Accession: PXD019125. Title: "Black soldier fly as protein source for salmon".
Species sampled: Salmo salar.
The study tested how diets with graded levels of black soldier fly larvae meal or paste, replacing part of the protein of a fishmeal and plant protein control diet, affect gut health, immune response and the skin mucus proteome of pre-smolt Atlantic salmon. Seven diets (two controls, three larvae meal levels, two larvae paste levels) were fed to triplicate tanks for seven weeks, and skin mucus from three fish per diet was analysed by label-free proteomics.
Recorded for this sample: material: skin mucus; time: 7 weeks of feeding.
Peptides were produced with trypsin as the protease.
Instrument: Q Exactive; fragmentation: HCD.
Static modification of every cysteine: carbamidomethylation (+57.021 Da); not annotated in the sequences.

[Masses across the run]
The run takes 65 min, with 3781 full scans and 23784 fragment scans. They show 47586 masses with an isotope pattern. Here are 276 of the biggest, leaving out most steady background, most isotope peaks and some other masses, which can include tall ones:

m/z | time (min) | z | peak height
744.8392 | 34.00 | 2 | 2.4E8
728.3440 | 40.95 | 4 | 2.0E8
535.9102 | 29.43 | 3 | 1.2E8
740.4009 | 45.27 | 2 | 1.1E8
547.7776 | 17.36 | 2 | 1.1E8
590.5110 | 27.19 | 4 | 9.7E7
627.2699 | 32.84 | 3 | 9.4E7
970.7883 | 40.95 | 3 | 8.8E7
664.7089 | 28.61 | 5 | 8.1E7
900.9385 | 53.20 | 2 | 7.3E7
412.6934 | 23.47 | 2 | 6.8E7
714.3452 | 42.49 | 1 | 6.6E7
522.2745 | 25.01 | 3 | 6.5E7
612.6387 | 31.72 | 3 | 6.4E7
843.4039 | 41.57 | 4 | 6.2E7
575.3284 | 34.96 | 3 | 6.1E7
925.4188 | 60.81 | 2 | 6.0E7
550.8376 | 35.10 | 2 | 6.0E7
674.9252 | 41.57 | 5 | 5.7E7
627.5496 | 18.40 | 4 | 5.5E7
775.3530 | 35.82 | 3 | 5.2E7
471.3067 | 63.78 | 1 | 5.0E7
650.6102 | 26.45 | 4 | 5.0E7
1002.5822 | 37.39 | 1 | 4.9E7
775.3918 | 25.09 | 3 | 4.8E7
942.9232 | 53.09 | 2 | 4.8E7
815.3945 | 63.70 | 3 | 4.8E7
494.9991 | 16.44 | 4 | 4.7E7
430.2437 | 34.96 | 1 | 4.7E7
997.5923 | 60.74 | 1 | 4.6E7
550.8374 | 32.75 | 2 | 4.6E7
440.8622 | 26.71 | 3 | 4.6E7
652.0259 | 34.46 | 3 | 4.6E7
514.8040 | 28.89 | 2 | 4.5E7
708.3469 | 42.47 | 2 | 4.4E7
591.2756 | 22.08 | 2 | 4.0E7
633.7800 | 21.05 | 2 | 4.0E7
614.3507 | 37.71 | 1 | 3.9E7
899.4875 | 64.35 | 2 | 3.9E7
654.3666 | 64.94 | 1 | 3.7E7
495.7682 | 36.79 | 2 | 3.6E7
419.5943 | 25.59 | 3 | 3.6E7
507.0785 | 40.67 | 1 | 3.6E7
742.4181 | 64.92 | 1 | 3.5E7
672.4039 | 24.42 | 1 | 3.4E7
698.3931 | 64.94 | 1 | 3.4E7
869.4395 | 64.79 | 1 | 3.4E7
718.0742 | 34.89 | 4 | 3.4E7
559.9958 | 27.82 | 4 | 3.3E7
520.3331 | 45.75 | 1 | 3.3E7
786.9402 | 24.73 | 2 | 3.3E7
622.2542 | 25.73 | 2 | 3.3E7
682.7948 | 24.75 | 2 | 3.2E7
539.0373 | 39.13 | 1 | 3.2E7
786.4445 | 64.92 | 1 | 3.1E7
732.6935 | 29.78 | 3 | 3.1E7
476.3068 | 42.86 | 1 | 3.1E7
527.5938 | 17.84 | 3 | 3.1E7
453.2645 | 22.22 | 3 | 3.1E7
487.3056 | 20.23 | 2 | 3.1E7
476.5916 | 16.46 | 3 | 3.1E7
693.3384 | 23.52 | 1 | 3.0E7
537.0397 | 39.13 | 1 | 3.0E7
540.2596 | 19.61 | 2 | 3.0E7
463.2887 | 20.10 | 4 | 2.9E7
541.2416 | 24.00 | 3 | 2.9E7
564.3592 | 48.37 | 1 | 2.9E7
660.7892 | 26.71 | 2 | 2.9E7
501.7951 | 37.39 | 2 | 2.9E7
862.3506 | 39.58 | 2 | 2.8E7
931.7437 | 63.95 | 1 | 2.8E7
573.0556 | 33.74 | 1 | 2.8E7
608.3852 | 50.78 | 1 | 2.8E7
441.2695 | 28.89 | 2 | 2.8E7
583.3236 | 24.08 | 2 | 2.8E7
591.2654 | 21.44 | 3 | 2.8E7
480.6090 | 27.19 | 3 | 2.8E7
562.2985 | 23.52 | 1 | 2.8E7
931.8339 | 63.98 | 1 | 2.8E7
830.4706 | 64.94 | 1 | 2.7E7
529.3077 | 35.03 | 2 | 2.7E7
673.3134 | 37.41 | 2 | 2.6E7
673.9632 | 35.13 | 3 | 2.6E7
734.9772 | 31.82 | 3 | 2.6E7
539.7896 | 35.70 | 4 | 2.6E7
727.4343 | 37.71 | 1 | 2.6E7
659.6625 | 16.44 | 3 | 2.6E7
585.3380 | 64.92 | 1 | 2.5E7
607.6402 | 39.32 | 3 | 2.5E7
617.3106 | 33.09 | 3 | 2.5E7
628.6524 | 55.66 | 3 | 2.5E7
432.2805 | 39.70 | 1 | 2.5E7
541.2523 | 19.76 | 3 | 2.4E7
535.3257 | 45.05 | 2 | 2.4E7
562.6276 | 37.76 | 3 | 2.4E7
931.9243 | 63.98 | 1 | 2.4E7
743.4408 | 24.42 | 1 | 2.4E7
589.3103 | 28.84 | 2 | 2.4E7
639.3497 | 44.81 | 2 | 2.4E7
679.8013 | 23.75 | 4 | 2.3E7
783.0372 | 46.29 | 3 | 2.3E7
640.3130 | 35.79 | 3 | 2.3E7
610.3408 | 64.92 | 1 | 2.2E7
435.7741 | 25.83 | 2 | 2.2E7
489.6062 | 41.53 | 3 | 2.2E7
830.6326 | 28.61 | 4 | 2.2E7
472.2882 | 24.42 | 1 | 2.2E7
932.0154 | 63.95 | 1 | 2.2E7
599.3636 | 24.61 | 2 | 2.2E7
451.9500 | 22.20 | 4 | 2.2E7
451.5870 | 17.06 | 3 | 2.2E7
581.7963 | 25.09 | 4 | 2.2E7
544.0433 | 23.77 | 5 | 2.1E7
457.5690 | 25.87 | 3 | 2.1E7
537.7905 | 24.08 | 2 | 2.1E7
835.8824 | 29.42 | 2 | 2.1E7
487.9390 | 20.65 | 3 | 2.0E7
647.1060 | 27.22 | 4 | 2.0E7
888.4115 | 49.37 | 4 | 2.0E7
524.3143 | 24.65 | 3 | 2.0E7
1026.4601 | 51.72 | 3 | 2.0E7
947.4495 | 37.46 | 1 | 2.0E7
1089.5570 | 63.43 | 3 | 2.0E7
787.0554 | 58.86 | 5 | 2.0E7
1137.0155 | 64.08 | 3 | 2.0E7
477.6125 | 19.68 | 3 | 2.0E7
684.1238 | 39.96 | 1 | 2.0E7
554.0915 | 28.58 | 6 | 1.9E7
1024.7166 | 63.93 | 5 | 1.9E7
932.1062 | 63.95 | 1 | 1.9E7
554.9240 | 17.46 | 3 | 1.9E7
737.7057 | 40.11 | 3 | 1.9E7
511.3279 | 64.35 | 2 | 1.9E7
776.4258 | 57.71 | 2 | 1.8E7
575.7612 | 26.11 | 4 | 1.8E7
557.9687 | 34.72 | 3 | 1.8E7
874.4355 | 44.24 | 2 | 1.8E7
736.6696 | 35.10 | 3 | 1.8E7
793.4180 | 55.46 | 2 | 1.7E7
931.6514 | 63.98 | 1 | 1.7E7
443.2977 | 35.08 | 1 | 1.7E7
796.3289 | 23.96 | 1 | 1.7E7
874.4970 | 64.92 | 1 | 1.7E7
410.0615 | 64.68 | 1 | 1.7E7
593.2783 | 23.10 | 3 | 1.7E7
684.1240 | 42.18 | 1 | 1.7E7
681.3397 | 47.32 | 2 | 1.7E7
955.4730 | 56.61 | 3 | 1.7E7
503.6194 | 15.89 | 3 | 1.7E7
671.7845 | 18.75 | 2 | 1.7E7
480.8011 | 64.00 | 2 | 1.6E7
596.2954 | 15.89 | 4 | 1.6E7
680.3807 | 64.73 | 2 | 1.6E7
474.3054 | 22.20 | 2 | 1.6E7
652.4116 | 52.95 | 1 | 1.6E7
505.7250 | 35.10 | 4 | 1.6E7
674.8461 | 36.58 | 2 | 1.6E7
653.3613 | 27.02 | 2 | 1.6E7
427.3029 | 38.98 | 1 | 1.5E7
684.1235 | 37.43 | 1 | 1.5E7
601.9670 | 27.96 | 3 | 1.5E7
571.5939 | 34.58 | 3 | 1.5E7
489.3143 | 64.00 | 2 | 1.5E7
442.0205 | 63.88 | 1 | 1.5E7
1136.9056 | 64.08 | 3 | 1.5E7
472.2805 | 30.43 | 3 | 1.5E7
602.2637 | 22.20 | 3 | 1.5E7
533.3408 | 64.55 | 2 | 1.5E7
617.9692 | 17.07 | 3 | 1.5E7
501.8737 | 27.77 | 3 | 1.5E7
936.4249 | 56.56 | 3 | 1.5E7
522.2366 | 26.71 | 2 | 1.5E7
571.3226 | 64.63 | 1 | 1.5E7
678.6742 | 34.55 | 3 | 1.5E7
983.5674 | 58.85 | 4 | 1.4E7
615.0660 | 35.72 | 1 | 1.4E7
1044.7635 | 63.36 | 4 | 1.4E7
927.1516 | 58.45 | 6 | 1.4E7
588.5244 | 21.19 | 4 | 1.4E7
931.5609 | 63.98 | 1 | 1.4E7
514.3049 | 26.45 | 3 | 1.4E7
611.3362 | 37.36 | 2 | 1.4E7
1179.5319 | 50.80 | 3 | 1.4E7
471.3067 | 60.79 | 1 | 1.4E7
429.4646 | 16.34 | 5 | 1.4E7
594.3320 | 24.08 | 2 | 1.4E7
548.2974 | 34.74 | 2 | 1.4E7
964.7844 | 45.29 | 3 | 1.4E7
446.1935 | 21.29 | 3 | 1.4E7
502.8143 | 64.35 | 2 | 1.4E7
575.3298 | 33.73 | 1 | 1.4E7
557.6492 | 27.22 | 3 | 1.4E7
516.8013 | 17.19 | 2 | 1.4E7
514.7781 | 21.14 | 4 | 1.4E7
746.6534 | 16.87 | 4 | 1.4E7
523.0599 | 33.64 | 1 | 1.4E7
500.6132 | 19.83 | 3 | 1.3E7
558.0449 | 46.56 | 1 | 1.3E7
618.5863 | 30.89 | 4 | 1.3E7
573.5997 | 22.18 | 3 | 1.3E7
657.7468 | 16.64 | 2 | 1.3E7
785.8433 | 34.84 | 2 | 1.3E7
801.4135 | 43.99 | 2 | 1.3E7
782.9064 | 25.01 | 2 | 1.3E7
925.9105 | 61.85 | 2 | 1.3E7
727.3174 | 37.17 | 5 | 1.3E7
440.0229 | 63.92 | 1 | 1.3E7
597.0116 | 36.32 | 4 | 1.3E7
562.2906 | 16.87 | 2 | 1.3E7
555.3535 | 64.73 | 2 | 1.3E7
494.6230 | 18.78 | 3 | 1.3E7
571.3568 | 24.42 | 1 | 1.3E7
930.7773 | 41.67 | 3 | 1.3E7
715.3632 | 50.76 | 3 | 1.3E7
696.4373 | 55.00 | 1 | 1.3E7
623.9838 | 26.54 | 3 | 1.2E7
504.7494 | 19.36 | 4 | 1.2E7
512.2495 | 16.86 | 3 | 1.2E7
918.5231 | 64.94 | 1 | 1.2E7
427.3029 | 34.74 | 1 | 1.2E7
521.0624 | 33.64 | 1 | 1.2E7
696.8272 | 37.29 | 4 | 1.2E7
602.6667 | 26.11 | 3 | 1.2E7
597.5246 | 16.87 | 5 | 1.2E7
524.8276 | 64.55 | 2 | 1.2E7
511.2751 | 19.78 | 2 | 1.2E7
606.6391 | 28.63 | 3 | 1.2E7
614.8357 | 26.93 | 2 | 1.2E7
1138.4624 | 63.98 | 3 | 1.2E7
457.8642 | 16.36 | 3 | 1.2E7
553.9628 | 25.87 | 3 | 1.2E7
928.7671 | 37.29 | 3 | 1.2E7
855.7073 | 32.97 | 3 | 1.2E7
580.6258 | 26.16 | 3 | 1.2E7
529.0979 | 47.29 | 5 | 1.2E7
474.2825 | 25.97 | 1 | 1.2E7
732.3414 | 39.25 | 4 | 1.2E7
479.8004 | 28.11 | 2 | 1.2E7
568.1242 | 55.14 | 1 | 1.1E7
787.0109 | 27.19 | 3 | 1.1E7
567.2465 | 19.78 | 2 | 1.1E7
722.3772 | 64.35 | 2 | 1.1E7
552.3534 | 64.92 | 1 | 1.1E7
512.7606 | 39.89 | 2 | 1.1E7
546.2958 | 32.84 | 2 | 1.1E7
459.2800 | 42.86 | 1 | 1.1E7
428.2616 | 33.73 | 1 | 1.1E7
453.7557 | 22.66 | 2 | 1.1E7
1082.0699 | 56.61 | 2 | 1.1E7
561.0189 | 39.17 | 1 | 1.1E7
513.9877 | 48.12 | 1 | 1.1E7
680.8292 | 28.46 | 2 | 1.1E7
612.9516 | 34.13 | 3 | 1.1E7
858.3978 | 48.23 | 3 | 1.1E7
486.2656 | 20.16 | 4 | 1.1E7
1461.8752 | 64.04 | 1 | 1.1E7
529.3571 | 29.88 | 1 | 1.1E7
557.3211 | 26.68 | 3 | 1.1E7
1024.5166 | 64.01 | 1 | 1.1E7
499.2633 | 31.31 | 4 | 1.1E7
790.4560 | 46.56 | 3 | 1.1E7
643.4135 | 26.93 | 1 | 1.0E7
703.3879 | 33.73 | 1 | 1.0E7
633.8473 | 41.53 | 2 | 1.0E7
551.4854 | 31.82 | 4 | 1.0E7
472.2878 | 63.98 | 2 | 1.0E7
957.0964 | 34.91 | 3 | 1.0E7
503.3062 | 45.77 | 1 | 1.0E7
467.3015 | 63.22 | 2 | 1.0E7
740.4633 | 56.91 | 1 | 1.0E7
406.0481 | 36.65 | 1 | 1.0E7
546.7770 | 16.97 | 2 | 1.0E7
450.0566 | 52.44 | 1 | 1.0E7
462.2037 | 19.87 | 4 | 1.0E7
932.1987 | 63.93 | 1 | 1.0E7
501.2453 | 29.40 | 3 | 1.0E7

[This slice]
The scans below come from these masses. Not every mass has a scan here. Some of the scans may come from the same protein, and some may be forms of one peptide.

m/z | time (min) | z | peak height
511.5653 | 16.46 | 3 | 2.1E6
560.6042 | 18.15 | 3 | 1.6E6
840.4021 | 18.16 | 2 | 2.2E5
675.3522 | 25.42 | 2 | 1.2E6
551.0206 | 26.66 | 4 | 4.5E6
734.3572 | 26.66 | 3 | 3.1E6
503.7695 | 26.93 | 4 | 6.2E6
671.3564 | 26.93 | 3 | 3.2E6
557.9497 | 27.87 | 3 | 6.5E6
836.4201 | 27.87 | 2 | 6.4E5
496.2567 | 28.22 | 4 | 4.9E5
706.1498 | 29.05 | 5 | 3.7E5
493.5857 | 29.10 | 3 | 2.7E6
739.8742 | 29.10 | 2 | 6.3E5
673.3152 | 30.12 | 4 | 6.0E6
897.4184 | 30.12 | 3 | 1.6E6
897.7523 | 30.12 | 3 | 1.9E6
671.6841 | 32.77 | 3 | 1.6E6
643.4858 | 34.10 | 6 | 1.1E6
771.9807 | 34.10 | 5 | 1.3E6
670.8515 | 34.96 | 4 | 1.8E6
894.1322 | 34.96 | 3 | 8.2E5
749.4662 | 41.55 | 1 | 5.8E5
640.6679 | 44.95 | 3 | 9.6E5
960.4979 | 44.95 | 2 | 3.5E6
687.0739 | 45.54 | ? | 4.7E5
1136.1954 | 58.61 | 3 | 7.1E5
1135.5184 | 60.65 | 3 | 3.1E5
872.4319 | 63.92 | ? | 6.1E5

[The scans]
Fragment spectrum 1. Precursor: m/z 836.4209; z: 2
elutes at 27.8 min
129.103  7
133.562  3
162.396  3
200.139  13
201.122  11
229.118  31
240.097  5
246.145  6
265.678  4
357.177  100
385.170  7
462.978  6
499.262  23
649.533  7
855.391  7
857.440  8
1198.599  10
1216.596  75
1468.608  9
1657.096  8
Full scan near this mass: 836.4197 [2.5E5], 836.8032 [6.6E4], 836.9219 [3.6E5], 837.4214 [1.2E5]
Proposed peptides: {"VEQVPFDSSALHTNK": 0.90}
Source protein: Gelsolin (LOC106584171, A0A1S3PAL0)
Peaks accounted for:
y1-18: 129.10
a2: 201.12
b2: 229.12
b3: 357.18
y4: 499.26
y8: 857.44
y11: 1216.60

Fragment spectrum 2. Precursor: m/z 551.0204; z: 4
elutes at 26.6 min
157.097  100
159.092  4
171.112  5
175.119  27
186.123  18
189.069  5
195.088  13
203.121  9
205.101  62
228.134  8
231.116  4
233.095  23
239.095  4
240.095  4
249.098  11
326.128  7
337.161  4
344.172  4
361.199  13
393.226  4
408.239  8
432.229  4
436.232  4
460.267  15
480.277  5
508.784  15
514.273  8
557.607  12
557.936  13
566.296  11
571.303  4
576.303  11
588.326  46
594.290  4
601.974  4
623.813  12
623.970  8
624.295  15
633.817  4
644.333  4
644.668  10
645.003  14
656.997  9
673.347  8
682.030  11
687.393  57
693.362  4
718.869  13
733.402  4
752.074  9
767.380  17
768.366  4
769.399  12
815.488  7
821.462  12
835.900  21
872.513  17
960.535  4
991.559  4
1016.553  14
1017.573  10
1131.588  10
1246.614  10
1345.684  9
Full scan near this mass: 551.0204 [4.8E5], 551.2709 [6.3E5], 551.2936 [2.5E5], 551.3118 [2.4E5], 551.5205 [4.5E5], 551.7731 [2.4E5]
Proposed peptides: {"TMVAQHGMVDDGSGKVQVWR": 0.99}
Source protein: Gelsolin (LOC106584171, A0A1S3PAL0)
Peaks accounted for:
imm(W): 159.09
VA internal: 171.11
y1: 175.12
GK internal: 186.12
GM internal: 189.07
HG internal: 195.09
MV-28 internal: 203.12
a2: 205.10
VQ internal: 228.13
MV internal: 231.12
b2: 233.10
HGM internal: 326.13
AQH internal: 337.16
y2-17: 344.17
y2: 361.20
VAQH internal: 436.23
y3: 460.27
y8^2: 480.28
y9^2: 508.78
y15^3: 557.61
y15^3 13C: 557.94
y10^2: 566.30
y4-17: 571.30
y4: 588.33
y11^2: 623.81
y17^3: 623.97
y18^3: 657.00
y12^2: 673.35
y5: 687.39
y14^2: 767.38
y6: 815.49
y15^2: 835.90
y7: 872.51
y9: 1016.55
y10: 1131.59
y11: 1246.61
y12: 1345.68

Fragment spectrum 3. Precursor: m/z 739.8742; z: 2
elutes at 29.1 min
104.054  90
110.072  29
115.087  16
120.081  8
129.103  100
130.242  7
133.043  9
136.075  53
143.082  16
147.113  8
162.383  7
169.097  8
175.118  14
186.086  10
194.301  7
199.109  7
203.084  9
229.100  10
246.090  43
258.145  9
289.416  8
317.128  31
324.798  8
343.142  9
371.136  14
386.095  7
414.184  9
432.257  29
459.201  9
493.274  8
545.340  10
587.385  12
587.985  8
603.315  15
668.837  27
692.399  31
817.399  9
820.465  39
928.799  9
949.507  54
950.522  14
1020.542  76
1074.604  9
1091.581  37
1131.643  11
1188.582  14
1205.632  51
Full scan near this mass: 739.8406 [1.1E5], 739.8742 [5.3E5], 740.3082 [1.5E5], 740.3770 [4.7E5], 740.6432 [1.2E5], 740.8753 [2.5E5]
Proposed peptides: {"AAMNAAEQFIREK": 0.99}
Source protein: Gelsolin (LOC106584171, A0A1S3PAL0)
Peaks accounted for:
imm(M): 104.05
a2: 115.09
imm(F): 120.08
y1-18: 129.10
b2: 143.08
y1: 147.11
NA internal: 186.09
AM internal: 203.08
MN internal: 246.09
y2-18: 258.15
AMN internal: 317.13
b4-17: 371.14
y3: 432.26
b5: 459.20
y4: 545.34
y10^2: 603.32
y11^2: 668.84
y5: 692.40
y6: 820.47
y7: 949.51
y8: 1020.54
y9: 1091.58
y10: 1205.63

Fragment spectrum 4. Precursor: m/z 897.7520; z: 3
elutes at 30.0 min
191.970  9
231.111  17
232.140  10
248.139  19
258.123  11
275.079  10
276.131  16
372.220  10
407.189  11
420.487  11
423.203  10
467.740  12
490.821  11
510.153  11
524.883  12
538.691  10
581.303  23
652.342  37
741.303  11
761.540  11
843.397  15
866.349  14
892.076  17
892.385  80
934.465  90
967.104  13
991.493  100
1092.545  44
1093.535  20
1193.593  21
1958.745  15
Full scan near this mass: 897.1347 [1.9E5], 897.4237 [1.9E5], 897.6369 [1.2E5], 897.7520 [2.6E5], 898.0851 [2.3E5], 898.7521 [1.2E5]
Proposed peptides: {"QFFCNWKDKDQTTGPGQAYSVGR with an M+1 precursor": 0.90}
Source protein: Gelsolin (LOC106584171, A0A1S3PAL0)
Peaks accounted for:
y2: 232.14
a2: 248.14
b2-18: 258.12
CN internal: 275.08
b2: 276.13
b3: 423.20
y9^2: 467.74
y5: 581.30
y6: 652.34
y9: 934.47
y10: 991.49
y11: 1092.55
y12: 1193.59

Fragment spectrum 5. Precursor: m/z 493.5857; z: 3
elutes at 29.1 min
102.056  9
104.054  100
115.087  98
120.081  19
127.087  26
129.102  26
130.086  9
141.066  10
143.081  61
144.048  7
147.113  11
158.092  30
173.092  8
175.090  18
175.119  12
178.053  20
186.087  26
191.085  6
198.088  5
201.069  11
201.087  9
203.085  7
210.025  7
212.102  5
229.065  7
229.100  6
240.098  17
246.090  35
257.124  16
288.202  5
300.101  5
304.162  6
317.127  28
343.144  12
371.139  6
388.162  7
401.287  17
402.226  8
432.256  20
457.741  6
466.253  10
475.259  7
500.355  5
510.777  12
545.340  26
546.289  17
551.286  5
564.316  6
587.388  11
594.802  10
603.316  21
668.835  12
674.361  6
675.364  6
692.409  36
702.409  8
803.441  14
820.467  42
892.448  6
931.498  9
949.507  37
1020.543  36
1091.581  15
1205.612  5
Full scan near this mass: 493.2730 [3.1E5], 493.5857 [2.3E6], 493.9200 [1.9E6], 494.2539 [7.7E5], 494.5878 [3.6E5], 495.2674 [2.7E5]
Same neutral mass as scan 3, at another charge and at about the same time. Shared peaks include scan 3's y5, y6, y7, y8, y9, y10, y10^2 and y11^2.
Proposed peptides: {"AAMNAAEQFIREK": 0.99}
Source protein: Gelsolin (LOC106584171, A0A1S3PAL0)
Peaks accounted for:
imm(E): 102.06
imm(M): 104.05
a2: 115.09
imm(F): 120.08
y1-18: 129.10
y1-17: 130.09
b2: 143.08
y1: 147.11
NA-28 internal: 158.09
AE-28 internal: 173.09
AM-28 internal: 175.09
NA internal: 186.09
AE internal: 201.09
AM internal: 203.09
MN internal: 246.09
NAA internal: 257.12
AMN internal: 317.13
b4-17: 371.14
b4: 388.16
y6-17^2: 402.23
y3: 432.26
y7-18^2: 466.25
y7^2: 475.26
y8^2: 510.78
y4: 545.34
y9^2: 546.29
y10-17^2: 594.80
y10^2: 603.32
y11^2: 668.84
y5: 692.41
y6-17: 803.44
y6: 820.47
y7-18: 931.50
y7: 949.51
y8: 1020.54
y9: 1091.58
y10: 1205.61

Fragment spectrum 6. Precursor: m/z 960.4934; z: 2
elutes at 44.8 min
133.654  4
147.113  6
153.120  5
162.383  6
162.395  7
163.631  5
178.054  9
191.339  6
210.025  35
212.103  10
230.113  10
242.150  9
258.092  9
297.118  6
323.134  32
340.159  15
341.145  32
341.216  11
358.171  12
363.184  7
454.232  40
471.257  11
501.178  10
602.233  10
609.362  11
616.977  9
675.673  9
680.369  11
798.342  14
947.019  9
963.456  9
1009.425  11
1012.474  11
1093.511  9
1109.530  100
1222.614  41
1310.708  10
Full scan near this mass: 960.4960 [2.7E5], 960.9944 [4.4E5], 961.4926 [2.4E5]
Proposed peptides: {"QTQIQVLPCGGETTLFK": 0.90}
Source protein: Gelsolin (LOC106584171, A0A1S3PAL0)
Peaks accounted for:
y1: 147.11
b2-18: 212.10
b2: 230.11
QI internal: 242.15
PC internal: 258.09
b3-18: 340.16
b3-17: 341.15
IQV internal: 341.22
b3: 358.17
b4-17: 454.23
b4: 471.26
PCGGE internal: 501.18
y5: 609.36
b6-18: 680.37
y9: 1012.47
y10: 1109.53
y11: 1222.61

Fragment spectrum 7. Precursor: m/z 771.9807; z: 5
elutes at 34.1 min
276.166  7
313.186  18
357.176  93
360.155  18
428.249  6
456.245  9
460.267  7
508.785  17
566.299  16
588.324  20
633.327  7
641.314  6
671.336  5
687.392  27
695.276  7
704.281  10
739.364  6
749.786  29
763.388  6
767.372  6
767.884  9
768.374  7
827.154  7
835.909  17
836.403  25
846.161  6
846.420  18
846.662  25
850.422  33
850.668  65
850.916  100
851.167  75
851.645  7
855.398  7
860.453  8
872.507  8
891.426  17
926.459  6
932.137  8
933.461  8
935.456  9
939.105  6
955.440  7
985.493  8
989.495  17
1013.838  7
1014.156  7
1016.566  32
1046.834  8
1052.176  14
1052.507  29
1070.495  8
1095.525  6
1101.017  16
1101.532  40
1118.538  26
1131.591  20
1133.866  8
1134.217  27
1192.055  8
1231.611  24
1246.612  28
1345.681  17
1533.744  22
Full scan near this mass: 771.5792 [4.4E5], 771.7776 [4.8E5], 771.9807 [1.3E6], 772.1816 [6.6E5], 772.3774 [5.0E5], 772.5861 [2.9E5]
Proposed peptides: {"VEQVPFDSSALHTNKTMVAQHGMVDDGSGKVQVWR with an M+2 precursor": 0.90, "VEQVPFDSSALHTN(+0.98)KTMVAQHGMVDDGSGKVQVWR with an M+1 precursor": 0.05}
A deamidated peptide is hard to tell from a heavier isotope of the unmodified one.
Source protein: Gelsolin (LOC106584171, A0A1S3PAL0)
Fragments explained for the first candidate:
b3: 357.18
PFD internal: 360.16
y7-17^2: 428.25
b4: 456.25
y3: 460.27
y9^2: 508.79
y10^2: 566.30
y4: 588.32
y5: 687.39
y14^2: 767.37
y15^2: 835.91
y15^2 13C: 836.40
y7: 872.51
y16-17^2: 891.43
y17-18^2: 926.46
y25^3: 932.14
y17^2: 935.46
y28^3: 1013.84
y9: 1016.57
y29^3: 1052.18
y29^3 13C: 1052.51
y20^2: 1101.02
y10: 1131.59
y11: 1246.61
y12: 1345.68
y14: 1533.74

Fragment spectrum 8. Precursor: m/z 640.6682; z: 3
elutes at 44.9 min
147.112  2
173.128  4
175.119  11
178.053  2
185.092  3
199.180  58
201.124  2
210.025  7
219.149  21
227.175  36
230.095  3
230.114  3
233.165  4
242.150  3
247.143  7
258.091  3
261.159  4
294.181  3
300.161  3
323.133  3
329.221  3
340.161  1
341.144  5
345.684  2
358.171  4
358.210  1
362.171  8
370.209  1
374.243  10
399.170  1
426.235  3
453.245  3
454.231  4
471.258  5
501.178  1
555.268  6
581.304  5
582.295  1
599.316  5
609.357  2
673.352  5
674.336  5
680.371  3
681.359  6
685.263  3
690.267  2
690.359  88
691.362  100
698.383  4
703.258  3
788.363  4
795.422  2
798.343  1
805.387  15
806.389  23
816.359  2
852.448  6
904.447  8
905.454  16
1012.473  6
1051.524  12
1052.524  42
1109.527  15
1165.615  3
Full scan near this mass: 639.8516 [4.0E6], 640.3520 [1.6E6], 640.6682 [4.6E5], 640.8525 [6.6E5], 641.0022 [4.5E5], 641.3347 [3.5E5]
Same neutral mass as scan 6, at another charge and at about the same time. The peaks in common include that scan's b2, b3, b4, y1, y5, y9 and y10.
Proposed peptides: {"QTQIQVLPCGGETTLFK": 0.99}
Source protein: Gelsolin (LOC106584171, A0A1S3PAL0)
Peaks accounted for:
y1: 147.11
b2: 230.11
y2: 294.18
b3-18: 340.16
b3-17: 341.14
b3: 358.17
b4-18: 453.25
b4-17: 454.23
b4: 471.26
y10^2: 555.27
b5-18: 581.30
b5-17: 582.30
b5: 599.32
y5: 609.36
b6-18: 680.37
b6-17: 681.36
b6: 698.38
y7: 795.42
y8: 852.45
y9: 1012.47
b9-17: 1051.52
y10: 1109.53

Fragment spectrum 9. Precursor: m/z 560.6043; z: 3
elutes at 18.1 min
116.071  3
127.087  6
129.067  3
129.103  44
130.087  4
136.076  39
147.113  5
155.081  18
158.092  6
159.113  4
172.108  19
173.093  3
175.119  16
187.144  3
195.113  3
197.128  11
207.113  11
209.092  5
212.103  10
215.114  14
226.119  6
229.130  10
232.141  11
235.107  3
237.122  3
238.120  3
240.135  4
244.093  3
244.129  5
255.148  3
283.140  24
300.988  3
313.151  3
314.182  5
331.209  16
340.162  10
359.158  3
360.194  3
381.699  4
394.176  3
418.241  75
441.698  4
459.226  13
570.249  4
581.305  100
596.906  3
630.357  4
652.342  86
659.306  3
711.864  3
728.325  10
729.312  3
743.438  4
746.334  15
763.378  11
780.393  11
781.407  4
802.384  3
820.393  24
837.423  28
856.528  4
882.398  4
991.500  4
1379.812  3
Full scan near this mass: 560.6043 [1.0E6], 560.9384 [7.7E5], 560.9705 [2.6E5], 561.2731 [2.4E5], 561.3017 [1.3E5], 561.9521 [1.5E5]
Proposed peptides: {"DKDQTTGPGQAYSVGR": 0.95}
Source protein: Gelsolin (LOC106584171, A0A1S3PAL0)
Peaks accounted for:
GP-28 internal: 127.09
imm(Y): 136.08
GP internal: 155.08
y1-17: 158.09
y1: 175.12
GPG internal: 212.10
y2-17: 215.11
b2-18: 226.12
y2: 232.14
b4-18^2: 235.11
DQ internal: 244.09
b2: 244.13
PGQ internal: 283.14
TGPG internal: 313.15
y3-17: 314.18
y3: 331.21
GPGQ internal: 340.16
b3: 359.16
y7-18^2: 381.70
y4: 418.24
b9-18^2: 441.70
y9-17^2: 459.23
b5-18: 570.25
y5: 581.31
y6: 652.34
b7-18: 728.33
b7-17: 729.31
b7: 746.33
y7-17: 763.38
y7: 780.39
y8-17: 820.39
y8: 837.42
b9-18: 882.40
y10: 991.50

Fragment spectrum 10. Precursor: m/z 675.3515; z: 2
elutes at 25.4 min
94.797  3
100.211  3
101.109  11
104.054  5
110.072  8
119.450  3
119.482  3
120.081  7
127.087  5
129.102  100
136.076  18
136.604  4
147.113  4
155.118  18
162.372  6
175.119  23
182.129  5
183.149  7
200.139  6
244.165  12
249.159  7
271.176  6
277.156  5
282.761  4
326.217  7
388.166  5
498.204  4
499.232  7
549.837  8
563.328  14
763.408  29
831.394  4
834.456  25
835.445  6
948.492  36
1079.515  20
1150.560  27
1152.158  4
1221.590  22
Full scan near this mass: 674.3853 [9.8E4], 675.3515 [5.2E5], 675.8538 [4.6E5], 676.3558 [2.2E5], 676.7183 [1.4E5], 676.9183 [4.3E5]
Proposed peptides: {"KAAMNAAEQFIR": 0.99}
Source protein: Gelsolin (LOC106584171, A0A1S3PAL0)
Peaks accounted for:
a1: 101.11
imm(M): 104.05
imm(F): 120.08
y1: 175.12
b2-18: 182.13
b2: 200.14
b3: 271.18
AAMN internal: 388.17
b5-17: 499.23
y4: 563.33
y6: 763.41
y7: 834.46
y8: 948.49
y9: 1079.52
y10: 1150.56
y11: 1221.59

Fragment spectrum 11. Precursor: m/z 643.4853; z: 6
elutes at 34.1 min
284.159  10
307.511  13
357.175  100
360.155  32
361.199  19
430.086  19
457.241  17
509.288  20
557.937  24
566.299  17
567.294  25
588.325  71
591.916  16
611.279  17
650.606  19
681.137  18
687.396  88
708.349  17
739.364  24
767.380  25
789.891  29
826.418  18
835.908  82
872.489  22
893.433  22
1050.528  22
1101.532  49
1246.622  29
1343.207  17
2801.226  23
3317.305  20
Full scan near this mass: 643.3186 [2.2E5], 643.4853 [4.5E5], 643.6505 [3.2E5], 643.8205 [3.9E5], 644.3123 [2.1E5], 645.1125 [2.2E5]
Proposed peptides: {"VEQVPFDSSALHTNKTMVAQHGMVDDGSGKVQVWR with an M+2 precursor": 0.80, "VEQVPFDSSALHTNKTMVAQ(+0.98)HGMVDDGSGKVQVWR with an M+1 precursor": 0.05}
A deamidated peptide is hard to tell from a heavier isotope of the unmodified one.
Source protein: Gelsolin (LOC106584171, A0A1S3PAL0)
Fragments explained for the first candidate:
b3: 357.18
PFD internal: 360.16
y2: 361.20
y10^2: 566.30
y4: 588.33
y5: 687.40
y14^2: 767.38
y15^2: 835.91
y11: 1246.62

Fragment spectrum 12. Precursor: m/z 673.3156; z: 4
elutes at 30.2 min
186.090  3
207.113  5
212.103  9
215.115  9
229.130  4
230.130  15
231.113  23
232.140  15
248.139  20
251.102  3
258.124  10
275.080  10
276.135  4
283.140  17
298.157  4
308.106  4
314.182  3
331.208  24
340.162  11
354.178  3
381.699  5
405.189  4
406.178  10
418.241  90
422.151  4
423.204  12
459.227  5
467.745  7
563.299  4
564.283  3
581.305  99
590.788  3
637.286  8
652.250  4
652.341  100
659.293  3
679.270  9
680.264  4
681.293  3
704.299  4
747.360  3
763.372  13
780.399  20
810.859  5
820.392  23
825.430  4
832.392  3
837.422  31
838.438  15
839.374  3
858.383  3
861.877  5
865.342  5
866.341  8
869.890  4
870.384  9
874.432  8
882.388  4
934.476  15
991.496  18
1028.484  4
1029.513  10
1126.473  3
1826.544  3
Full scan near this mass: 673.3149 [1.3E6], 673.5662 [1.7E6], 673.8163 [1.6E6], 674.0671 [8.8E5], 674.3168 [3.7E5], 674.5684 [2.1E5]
Compared with scan 9, this peptide measures about 1010.44 Da heavier. The peaks in common include scan 9's y2, y3, y4, y5, y6, y7, y8 and y10.
Proposed peptides: {"QFFCNWKDKDQTTGPGQAYSVGR": 0.99}
Source protein: Gelsolin (LOC106584171, A0A1S3PAL0)
Peaks accounted for:
GPG internal: 212.10
y2-17: 215.12
y2: 232.14
a2: 248.14
YS internal: 251.10
b2-18: 258.12
CN internal: 275.08
b2: 276.14
PGQ internal: 283.14
FC internal: 308.11
y3-17: 314.18
y3: 331.21
GPGQ internal: 340.16
PGQA internal: 354.18
y7-18^2: 381.70
b3-18: 405.19
b3-17: 406.18
y4: 418.24
FCN internal: 422.15
b3: 423.20
y9-17^2: 459.23
y9^2: 467.75
y5-18: 563.30
y5-17: 564.28
y5: 581.31
y6: 652.34
b5-18: 679.27
y7-17: 763.37
y7: 780.40
y8-17: 820.39
y8: 837.42
b22^3: 839.37
b6-18: 865.34
b14-18^2: 869.89
b14-17^2: 870.38
y9: 934.48
y10: 991.50
b8: 1126.47

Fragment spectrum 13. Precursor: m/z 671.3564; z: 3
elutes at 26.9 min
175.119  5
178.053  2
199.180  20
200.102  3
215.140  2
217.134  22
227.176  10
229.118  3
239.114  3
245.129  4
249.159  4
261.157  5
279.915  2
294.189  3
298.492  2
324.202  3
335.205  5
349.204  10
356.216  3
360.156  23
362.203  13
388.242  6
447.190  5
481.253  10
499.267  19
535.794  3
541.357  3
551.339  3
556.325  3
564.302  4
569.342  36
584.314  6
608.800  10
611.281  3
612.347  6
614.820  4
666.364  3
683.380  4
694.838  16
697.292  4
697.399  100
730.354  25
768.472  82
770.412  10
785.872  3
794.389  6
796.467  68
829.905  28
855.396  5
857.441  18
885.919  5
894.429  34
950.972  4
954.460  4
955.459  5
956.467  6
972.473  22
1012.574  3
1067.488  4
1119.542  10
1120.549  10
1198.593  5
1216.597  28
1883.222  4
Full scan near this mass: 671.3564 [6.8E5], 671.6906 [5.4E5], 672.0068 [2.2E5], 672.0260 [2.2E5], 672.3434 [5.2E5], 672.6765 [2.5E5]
Against scan 1, the neutral mass is about 340.22 Da heavier. Shared peaks include scan 1's y4, y8 and y11. Moved by the same mass: scan 1's b2 to 569.34 (b5 here), b3 to 697.40 (b6 here).
Proposed peptides: {"IARVEQVPFDSSALHTNK": 0.99}
Source protein: Gelsolin (LOC106584171, A0A1S3PAL0)
Peaks accounted for:
PF-28 internal: 217.13
VE internal: 229.12
HT internal: 239.11
PF internal: 245.13
y2: 261.16
b3-17: 324.20
b6^2: 349.20
PFD internal: 360.16
y3: 362.20
PFDS internal: 447.19
y4-18: 481.25
y4: 499.27
b5: 569.34
y11^2: 608.80
y5: 612.35
y6-17: 666.36
y6: 683.38
b6: 697.40
a7: 768.47
y7: 770.41
b7: 796.47
y8: 857.44
y9-18: 954.46
y9-17: 955.46
y9: 972.47
y10: 1119.54
y10 13C: 1120.55
y11-18: 1198.59
y11: 1216.60

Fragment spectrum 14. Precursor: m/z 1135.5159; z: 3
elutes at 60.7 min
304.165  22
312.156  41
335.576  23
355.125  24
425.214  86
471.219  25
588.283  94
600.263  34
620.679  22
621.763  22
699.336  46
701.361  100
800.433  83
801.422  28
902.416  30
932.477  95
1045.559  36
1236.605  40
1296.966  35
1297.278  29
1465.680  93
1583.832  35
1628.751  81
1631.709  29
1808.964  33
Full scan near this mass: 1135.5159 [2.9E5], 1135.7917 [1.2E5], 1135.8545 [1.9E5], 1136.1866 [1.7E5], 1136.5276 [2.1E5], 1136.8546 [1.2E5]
Proposed peptides: {"VEN(+0.98)GAQVPVDPSSYGQFYGGDCYLVLYSYR": 0.50, "VENGAQ(+0.98)VPVDPSSYGQFYGGDCYLVLYSYR": 0.40}
Source protein: Gelsolin (LOC106584171, A0A1S3PAL0)
Fragments explained for the first candidate:
PVD internal: 312.16
y3: 425.21
y4: 588.28
b6: 600.26
b7: 699.34
y5: 701.36
y6: 800.43
y9: 1236.61
y12: 1465.68
y13: 1628.75

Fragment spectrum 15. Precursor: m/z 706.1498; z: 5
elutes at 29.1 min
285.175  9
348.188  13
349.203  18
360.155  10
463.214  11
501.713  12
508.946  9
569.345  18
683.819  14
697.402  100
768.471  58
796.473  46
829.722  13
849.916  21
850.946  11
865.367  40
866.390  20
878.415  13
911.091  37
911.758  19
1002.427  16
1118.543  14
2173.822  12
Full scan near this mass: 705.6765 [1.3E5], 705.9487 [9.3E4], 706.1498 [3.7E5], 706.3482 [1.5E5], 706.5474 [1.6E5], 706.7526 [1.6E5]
Proposed peptides: {"IARVEQVPFDSSALHTNKTMVAQHGMVDDGSGK with an M+1 precursor": 0.85}
Source protein: Gelsolin (LOC106584171, A0A1S3PAL0)
Peaks accounted for:
b5^2: 285.18
y4: 348.19
b6^2: 349.20
PFD internal: 360.16
y5: 463.21
y10^2: 501.71
b5: 569.35
b6: 697.40
a7: 768.47
b7: 796.47
y9: 865.37
y25^3: 878.42
y10: 1002.43

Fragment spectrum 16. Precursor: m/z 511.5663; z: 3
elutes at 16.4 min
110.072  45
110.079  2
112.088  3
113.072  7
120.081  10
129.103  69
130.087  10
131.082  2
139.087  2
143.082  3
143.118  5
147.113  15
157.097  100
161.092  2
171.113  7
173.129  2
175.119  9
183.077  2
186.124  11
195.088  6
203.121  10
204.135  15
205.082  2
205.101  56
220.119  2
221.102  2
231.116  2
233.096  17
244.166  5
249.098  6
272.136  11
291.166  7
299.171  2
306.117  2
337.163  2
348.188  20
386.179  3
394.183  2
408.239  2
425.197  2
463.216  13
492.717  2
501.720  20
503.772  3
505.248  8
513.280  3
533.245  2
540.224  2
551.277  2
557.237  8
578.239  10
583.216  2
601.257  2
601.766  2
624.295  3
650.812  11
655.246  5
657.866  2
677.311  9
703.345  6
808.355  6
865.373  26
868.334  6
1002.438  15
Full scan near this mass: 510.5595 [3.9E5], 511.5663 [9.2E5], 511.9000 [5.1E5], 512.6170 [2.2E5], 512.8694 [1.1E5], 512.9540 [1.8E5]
Compared with scan 2, this peptide measures about 668.38 Da lighter. Recurring here: that scan's b2. Moved by the same mass: scan 2's y6 to 147.11 (y1 here), y7 to 204.14 (y2 here), y10 to 463.22 (y5 here), y11 to 578.24 (y6 here), y12 to 677.31 (y7 here).
Proposed peptides: {"TMVAQHGMVDDGSGK": 0.99}
Source protein: Gelsolin (LOC106584171, A0A1S3PAL0)
Peaks accounted for:
imm(H): 110.07
y1-18: 129.10
y1-17: 130.09
VA-28 internal: 143.12
y1: 147.11
VA internal: 171.11
y2-18: 186.12
HG internal: 195.09
MV-28 internal: 203.12
y2: 204.14
a2: 205.10
MV internal: 231.12
b2: 233.10
y3: 291.17
VAQ internal: 299.17
AQH internal: 337.16
y4: 348.19
AQHG internal: 394.18
HGMV internal: 425.20
y5: 463.22
y10-18^2: 492.72
y10^2: 501.72
y11-17^2: 557.24
y6: 578.24
y13^2: 650.81
y7: 677.31
y8: 808.36
y9: 865.37
y10: 1002.44

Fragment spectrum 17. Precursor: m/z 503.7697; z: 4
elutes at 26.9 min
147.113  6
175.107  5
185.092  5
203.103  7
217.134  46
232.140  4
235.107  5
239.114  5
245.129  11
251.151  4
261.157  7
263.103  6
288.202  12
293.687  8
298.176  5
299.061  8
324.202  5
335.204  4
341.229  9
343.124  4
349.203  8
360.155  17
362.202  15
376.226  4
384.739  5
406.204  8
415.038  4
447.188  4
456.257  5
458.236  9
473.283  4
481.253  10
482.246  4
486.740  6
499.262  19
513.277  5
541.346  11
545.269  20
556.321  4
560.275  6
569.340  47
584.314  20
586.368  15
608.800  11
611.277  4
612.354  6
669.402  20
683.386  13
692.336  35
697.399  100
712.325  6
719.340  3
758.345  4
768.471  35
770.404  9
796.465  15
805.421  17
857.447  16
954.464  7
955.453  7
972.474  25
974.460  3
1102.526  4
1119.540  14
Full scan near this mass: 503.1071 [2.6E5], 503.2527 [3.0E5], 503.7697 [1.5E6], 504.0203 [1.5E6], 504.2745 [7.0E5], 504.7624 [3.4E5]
Same neutral mass as scan 13, at another charge and at about the same time. Shared peaks include scan 13's y2, y3, y4, y6, y8, y9, y10 and y11^2.
Proposed peptides: {"IARVEQVPFDSSALHTNK": 0.99}
Source protein: Gelsolin (LOC106584171, A0A1S3PAL0)
Peaks accounted for:
y1: 147.11
PF-28 internal: 217.13
FD-28 internal: 235.11
HT internal: 239.11
PF internal: 245.13
LH internal: 251.15
y2: 261.16
FD internal: 263.10
b3-17: 324.20
b3: 341.23
b6^2: 349.20
PFD internal: 360.16
y3: 362.20
y11^3: 406.20
PFDS internal: 447.19
ARVE internal: 456.26
y4-18: 481.25
y9^2: 486.74
y4: 499.26
RVEQ internal: 513.28
a5: 541.35
y10^2: 560.28
b5: 569.34
y11^2: 608.80
a6: 669.40
y6: 683.39
b6: 697.40
a7: 768.47
b7: 796.47
y8: 857.45
y9-18: 954.46
y9-17: 955.45
y9: 972.47
y10: 1119.54

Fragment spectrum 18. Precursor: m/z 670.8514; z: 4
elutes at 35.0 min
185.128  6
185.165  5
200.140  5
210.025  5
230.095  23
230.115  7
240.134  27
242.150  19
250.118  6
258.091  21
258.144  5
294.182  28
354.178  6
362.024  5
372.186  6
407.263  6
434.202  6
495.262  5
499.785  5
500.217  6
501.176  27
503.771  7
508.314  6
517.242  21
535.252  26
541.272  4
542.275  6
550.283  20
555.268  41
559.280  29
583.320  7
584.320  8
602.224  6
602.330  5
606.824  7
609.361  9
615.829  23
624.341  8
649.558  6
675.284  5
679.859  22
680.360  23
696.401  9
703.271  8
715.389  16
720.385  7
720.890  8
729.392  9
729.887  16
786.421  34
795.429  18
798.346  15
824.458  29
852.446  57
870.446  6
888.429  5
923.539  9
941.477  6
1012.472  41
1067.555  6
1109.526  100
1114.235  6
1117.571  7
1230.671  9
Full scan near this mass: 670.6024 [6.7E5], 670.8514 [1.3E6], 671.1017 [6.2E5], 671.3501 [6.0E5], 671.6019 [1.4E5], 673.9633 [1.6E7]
Proposed peptides: {"EKNYPKQTQIQVLPCGGETTLFK with an M+1 precursor": 0.99}
Source protein: Gelsolin (LOC106584171, A0A1S3PAL0)
Peaks accounted for:
PC-28 internal: 230.10
QT internal: 230.12
b2-18: 240.13
QI internal: 242.15
PC internal: 258.09
b2: 258.14
y2: 294.18
b3-18: 354.18
b3: 372.19
y3: 407.26
b8^2: 495.26
PCGGE internal: 501.18
y4: 508.31
b4-18: 517.24
b4: 535.25
b9-18^2: 550.28
y10^2: 555.27
b9^2: 559.28
PKQTQ internal: 583.32
PKQTQ internal 13C: 584.32
PCGGET internal: 602.22
b10-18^2: 606.82
y5: 609.36
b10^2: 615.83
b11^2: 679.86
b11^2 13C: 680.36
PKQTQI internal: 696.40
y6-18: 720.39
b12-17^2: 720.89
b12^2: 729.39
b12^2 13C: 729.89
y7: 795.43
y8: 852.45
b7-18: 870.45
y9: 1012.47
y10: 1109.53
b9: 1117.57

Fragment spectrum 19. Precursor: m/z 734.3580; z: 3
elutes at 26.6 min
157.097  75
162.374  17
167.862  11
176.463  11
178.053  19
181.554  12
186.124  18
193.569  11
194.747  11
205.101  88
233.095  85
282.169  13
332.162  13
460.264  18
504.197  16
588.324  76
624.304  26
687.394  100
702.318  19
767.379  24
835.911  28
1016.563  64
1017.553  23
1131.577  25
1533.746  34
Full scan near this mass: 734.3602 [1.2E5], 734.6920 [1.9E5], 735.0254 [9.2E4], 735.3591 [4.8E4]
Same neutral mass as scan 2, at another charge and at about the same time. Recurring here: scan 2's b2, y3, y4, y5, y9, y10, y14^2 and y15^2.
Proposed peptides: {"TMVAQHGMVDDGSGKVQVWR": 0.90}
Source protein: Gelsolin (LOC106584171, A0A1S3PAL0)
Peaks accounted for:
GK internal: 186.12
a2: 205.10
b2: 233.10
b3: 332.16
y3: 460.26
y4: 588.32
y5: 687.39
y14^2: 767.38
y15^2: 835.91
y9: 1016.56
y10: 1131.58
y14: 1533.75

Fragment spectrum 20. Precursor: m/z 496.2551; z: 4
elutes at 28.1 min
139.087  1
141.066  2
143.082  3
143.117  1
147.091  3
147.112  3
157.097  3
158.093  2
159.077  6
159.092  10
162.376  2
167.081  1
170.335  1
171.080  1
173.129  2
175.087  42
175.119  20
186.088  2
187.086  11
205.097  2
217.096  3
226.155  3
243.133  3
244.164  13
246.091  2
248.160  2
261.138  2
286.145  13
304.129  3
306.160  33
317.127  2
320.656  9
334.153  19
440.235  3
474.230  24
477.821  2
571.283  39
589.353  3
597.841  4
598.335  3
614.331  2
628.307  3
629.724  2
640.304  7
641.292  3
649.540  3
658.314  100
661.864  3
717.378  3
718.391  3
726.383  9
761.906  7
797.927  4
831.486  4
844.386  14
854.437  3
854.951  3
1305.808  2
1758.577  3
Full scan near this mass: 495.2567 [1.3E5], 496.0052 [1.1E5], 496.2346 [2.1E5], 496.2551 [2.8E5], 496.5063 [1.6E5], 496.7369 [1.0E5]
Proposed peptides: {"AAMNAAEQFIREKNYPK with an M+1 precursor": 0.99}
Source protein: Gelsolin (LOC106584171, A0A1S3PAL0)
Peaks accounted for:
b2: 143.08
y1: 147.11
y2-18: 226.16
y2: 244.16
y4^2: 261.14
AMN internal: 317.13
y9^2: 597.84
b12-17^2: 658.31
y10^2: 661.86
y11-18^2: 717.38
y11^2: 726.38
y12^2: 761.91
y14^2: 854.44

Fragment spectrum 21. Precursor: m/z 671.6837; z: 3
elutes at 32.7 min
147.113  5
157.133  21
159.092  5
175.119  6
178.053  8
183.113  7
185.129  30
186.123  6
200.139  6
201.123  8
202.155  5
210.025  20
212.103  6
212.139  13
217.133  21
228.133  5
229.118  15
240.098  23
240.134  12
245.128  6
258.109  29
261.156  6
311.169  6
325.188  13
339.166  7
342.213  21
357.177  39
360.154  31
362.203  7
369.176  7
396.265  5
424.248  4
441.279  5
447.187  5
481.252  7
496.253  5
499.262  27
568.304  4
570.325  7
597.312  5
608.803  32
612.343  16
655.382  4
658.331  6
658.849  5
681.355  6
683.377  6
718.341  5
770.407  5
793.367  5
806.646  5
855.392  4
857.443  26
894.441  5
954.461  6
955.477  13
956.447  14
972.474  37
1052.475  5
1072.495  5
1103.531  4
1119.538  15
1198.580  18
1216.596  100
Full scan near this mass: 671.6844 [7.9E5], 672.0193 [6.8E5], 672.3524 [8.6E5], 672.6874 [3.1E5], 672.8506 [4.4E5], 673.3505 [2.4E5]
Against scan 17, the neutral mass is about 0.98 Da heavier. Shared peaks include that scan's y2, y3, y4, y6, y8, y9, y10 and y11^2. Shifted by that mass: scan 17's b3 to 342.21, b5 to 570.33.
Proposed peptides: {"IAR(+0.98)VEQVPFDSSALHTNK": 0.90}
Source protein: Gelsolin (LOC106584171, A0A1S3PAL0)
Peaks accounted for:
y1: 147.11
a2: 157.13
b2: 185.13
QV-28 internal: 200.14
VE-28 internal: 201.12
b4-18^2: 212.14
PF-28 internal: 217.13
QV internal: 228.13
VE internal: 229.12
EQ-18 internal: 240.10
PF internal: 245.13
EQ internal: 258.11
y2: 261.16
b3-17: 325.19
VEQ-18 internal: 339.17
b3: 342.21
VEQ internal: 357.18
PFD internal: 360.15
y3: 362.20
b4-17: 424.25
b4: 441.28
PFDS internal: 447.19
y4-18: 481.25
y4: 499.26
b5: 570.33
y11^2: 608.80
y5: 612.34
y12^2: 658.33
b6-17: 681.36
y6: 683.38
y7: 770.41
y8: 857.44
y9-18: 954.46
y9: 972.47
y10: 1119.54
y11-18: 1198.58
y11: 1216.60

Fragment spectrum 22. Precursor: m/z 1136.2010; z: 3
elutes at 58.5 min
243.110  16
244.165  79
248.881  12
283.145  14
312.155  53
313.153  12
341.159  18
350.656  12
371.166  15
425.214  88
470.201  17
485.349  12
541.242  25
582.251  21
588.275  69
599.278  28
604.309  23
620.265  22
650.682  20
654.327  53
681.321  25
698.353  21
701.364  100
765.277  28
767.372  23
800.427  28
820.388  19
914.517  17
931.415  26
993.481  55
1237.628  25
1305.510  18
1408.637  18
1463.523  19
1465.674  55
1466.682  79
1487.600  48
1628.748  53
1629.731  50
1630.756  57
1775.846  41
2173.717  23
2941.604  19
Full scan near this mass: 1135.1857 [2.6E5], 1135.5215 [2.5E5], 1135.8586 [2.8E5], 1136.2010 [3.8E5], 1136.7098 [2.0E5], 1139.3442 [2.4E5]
Proposed peptides: {"VENGAQVPVDPSSYGQFYGGDCYLVLYSYR with an M+3 precursor": 0.90}
Source protein: Gelsolin (LOC106584171, A0A1S3PAL0)
Peaks accounted for:
NGA internal: 243.11
PVD internal: 312.16
NGAQ internal: 371.17
y3: 425.21
b6-17: 582.25
y4: 588.28
b6: 599.28
PSSYGQ internal: 620.27
b7-17: 681.32
b7: 698.35
y5: 701.36
y6: 800.43
y11: 1408.64
y12: 1465.67
y12 13C: 1466.68
b16: 1628.75
b17: 1775.85

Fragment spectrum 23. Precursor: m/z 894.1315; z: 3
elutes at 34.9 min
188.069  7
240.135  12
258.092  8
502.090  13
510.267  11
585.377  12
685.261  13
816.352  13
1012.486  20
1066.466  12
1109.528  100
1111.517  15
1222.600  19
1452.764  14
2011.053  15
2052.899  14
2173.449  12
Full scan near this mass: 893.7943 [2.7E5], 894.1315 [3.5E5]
Proposed peptides: {"EKNYPKQTQIQVLPCGGETTLFK with an M+1 precursor": 0.60}
Source protein: Gelsolin (LOC106584171, A0A1S3PAL0), if the peptide is right
Peaks accounted for:
b2-18: 240.14
PC internal: 258.09
y9: 1012.49
y10: 1109.53
y11: 1222.60

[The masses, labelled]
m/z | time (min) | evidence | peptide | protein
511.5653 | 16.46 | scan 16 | TMVAQHGMVDDGSGK | Gelsolin (A0A1S3PAL0)
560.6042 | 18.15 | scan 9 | DKDQTTGPGQAYSVGR | Gelsolin (A0A1S3PAL0)
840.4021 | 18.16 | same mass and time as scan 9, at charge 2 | DKDQTTGPGQAYSVGR | Gelsolin (A0A1S3PAL0)
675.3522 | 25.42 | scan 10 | KAAMNAAEQFIR | Gelsolin (A0A1S3PAL0)
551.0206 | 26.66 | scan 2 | TMVAQHGMVDDGSGKVQVWR | Gelsolin (A0A1S3PAL0)
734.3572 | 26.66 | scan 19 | TMVAQHGMVDDGSGKVQVWR | Gelsolin (A0A1S3PAL0)
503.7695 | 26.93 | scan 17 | IARVEQVPFDSSALHTNK | Gelsolin (A0A1S3PAL0)
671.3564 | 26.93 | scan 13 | IARVEQVPFDSSALHTNK | Gelsolin (A0A1S3PAL0)
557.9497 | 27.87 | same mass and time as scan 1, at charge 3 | VEQVPFDSSALHTNK | Gelsolin (A0A1S3PAL0)
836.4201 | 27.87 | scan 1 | VEQVPFDSSALHTNK | Gelsolin (A0A1S3PAL0)
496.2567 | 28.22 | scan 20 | AAMNAAEQFIREKNYPK with an M+1 precursor | Gelsolin (A0A1S3PAL0)
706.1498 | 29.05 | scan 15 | IARVEQVPFDSSALHTNKTMVAQHGMVDDGSGK with an M+1 precursor | Gelsolin (A0A1S3PAL0)
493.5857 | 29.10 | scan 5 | AAMNAAEQFIREK | Gelsolin (A0A1S3PAL0)
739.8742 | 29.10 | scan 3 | AAMNAAEQFIREK | Gelsolin (A0A1S3PAL0)
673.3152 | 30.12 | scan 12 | QFFCNWKDKDQTTGPGQAYSVGR | Gelsolin (A0A1S3PAL0)
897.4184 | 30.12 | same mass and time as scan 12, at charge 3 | QFFCNWKDKDQTTGPGQAYSVGR | Gelsolin (A0A1S3PAL0)
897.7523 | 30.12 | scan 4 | QFFCNWKDKDQTTGPGQAYSVGR with an M+1 precursor | Gelsolin (A0A1S3PAL0)
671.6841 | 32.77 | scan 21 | IAR(+0.98)VEQVPFDSSALHTNK | Gelsolin (A0A1S3PAL0)
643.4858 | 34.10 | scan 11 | VEQVPFDSSALHTNKTMVAQHGMVDDGSGKVQVWR with an M+2 precursor (uncertain) | Gelsolin (A0A1S3PAL0)
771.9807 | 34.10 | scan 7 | VEQVPFDSSALHTNKTMVAQHGMVDDGSGKVQVWR with an M+2 precursor | Gelsolin (A0A1S3PAL0)
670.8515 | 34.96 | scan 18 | EKNYPKQTQIQVLPCGGETTLFK with an M+1 precursor | Gelsolin (A0A1S3PAL0)
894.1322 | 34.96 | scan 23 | EKNYPKQTQIQVLPCGGETTLFK with an M+1 precursor (uncertain) | Gelsolin (A0A1S3PAL0), if the peptide is right
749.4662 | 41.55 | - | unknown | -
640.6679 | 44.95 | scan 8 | QTQIQVLPCGGETTLFK | Gelsolin (A0A1S3PAL0)
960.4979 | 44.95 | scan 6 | QTQIQVLPCGGETTLFK | Gelsolin (A0A1S3PAL0)
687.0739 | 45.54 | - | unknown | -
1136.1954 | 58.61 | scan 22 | VENGAQVPVDPSSYGQFYGGDCYLVLYSYR with an M+3 precursor | Gelsolin (A0A1S3PAL0)
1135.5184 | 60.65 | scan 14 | VEN(+0.98)GAQVPVDPSSYGQFYGGDCYLVLYSYR (uncertain) | Gelsolin (A0A1S3PAL0)
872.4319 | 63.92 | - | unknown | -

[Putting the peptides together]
- Scans 1, 2, 3, 4, 5, 6, 7, 8, 9, 10, 11, 12, 13, 14, 15, 16, 17, 18, 19, 20, 21 and 22: 14 peptides of Gelsolin (LOC106584171, A0A1S3PAL0). These scans cover residues 299-424 of its 720 residues. Scan 23 may belong here too.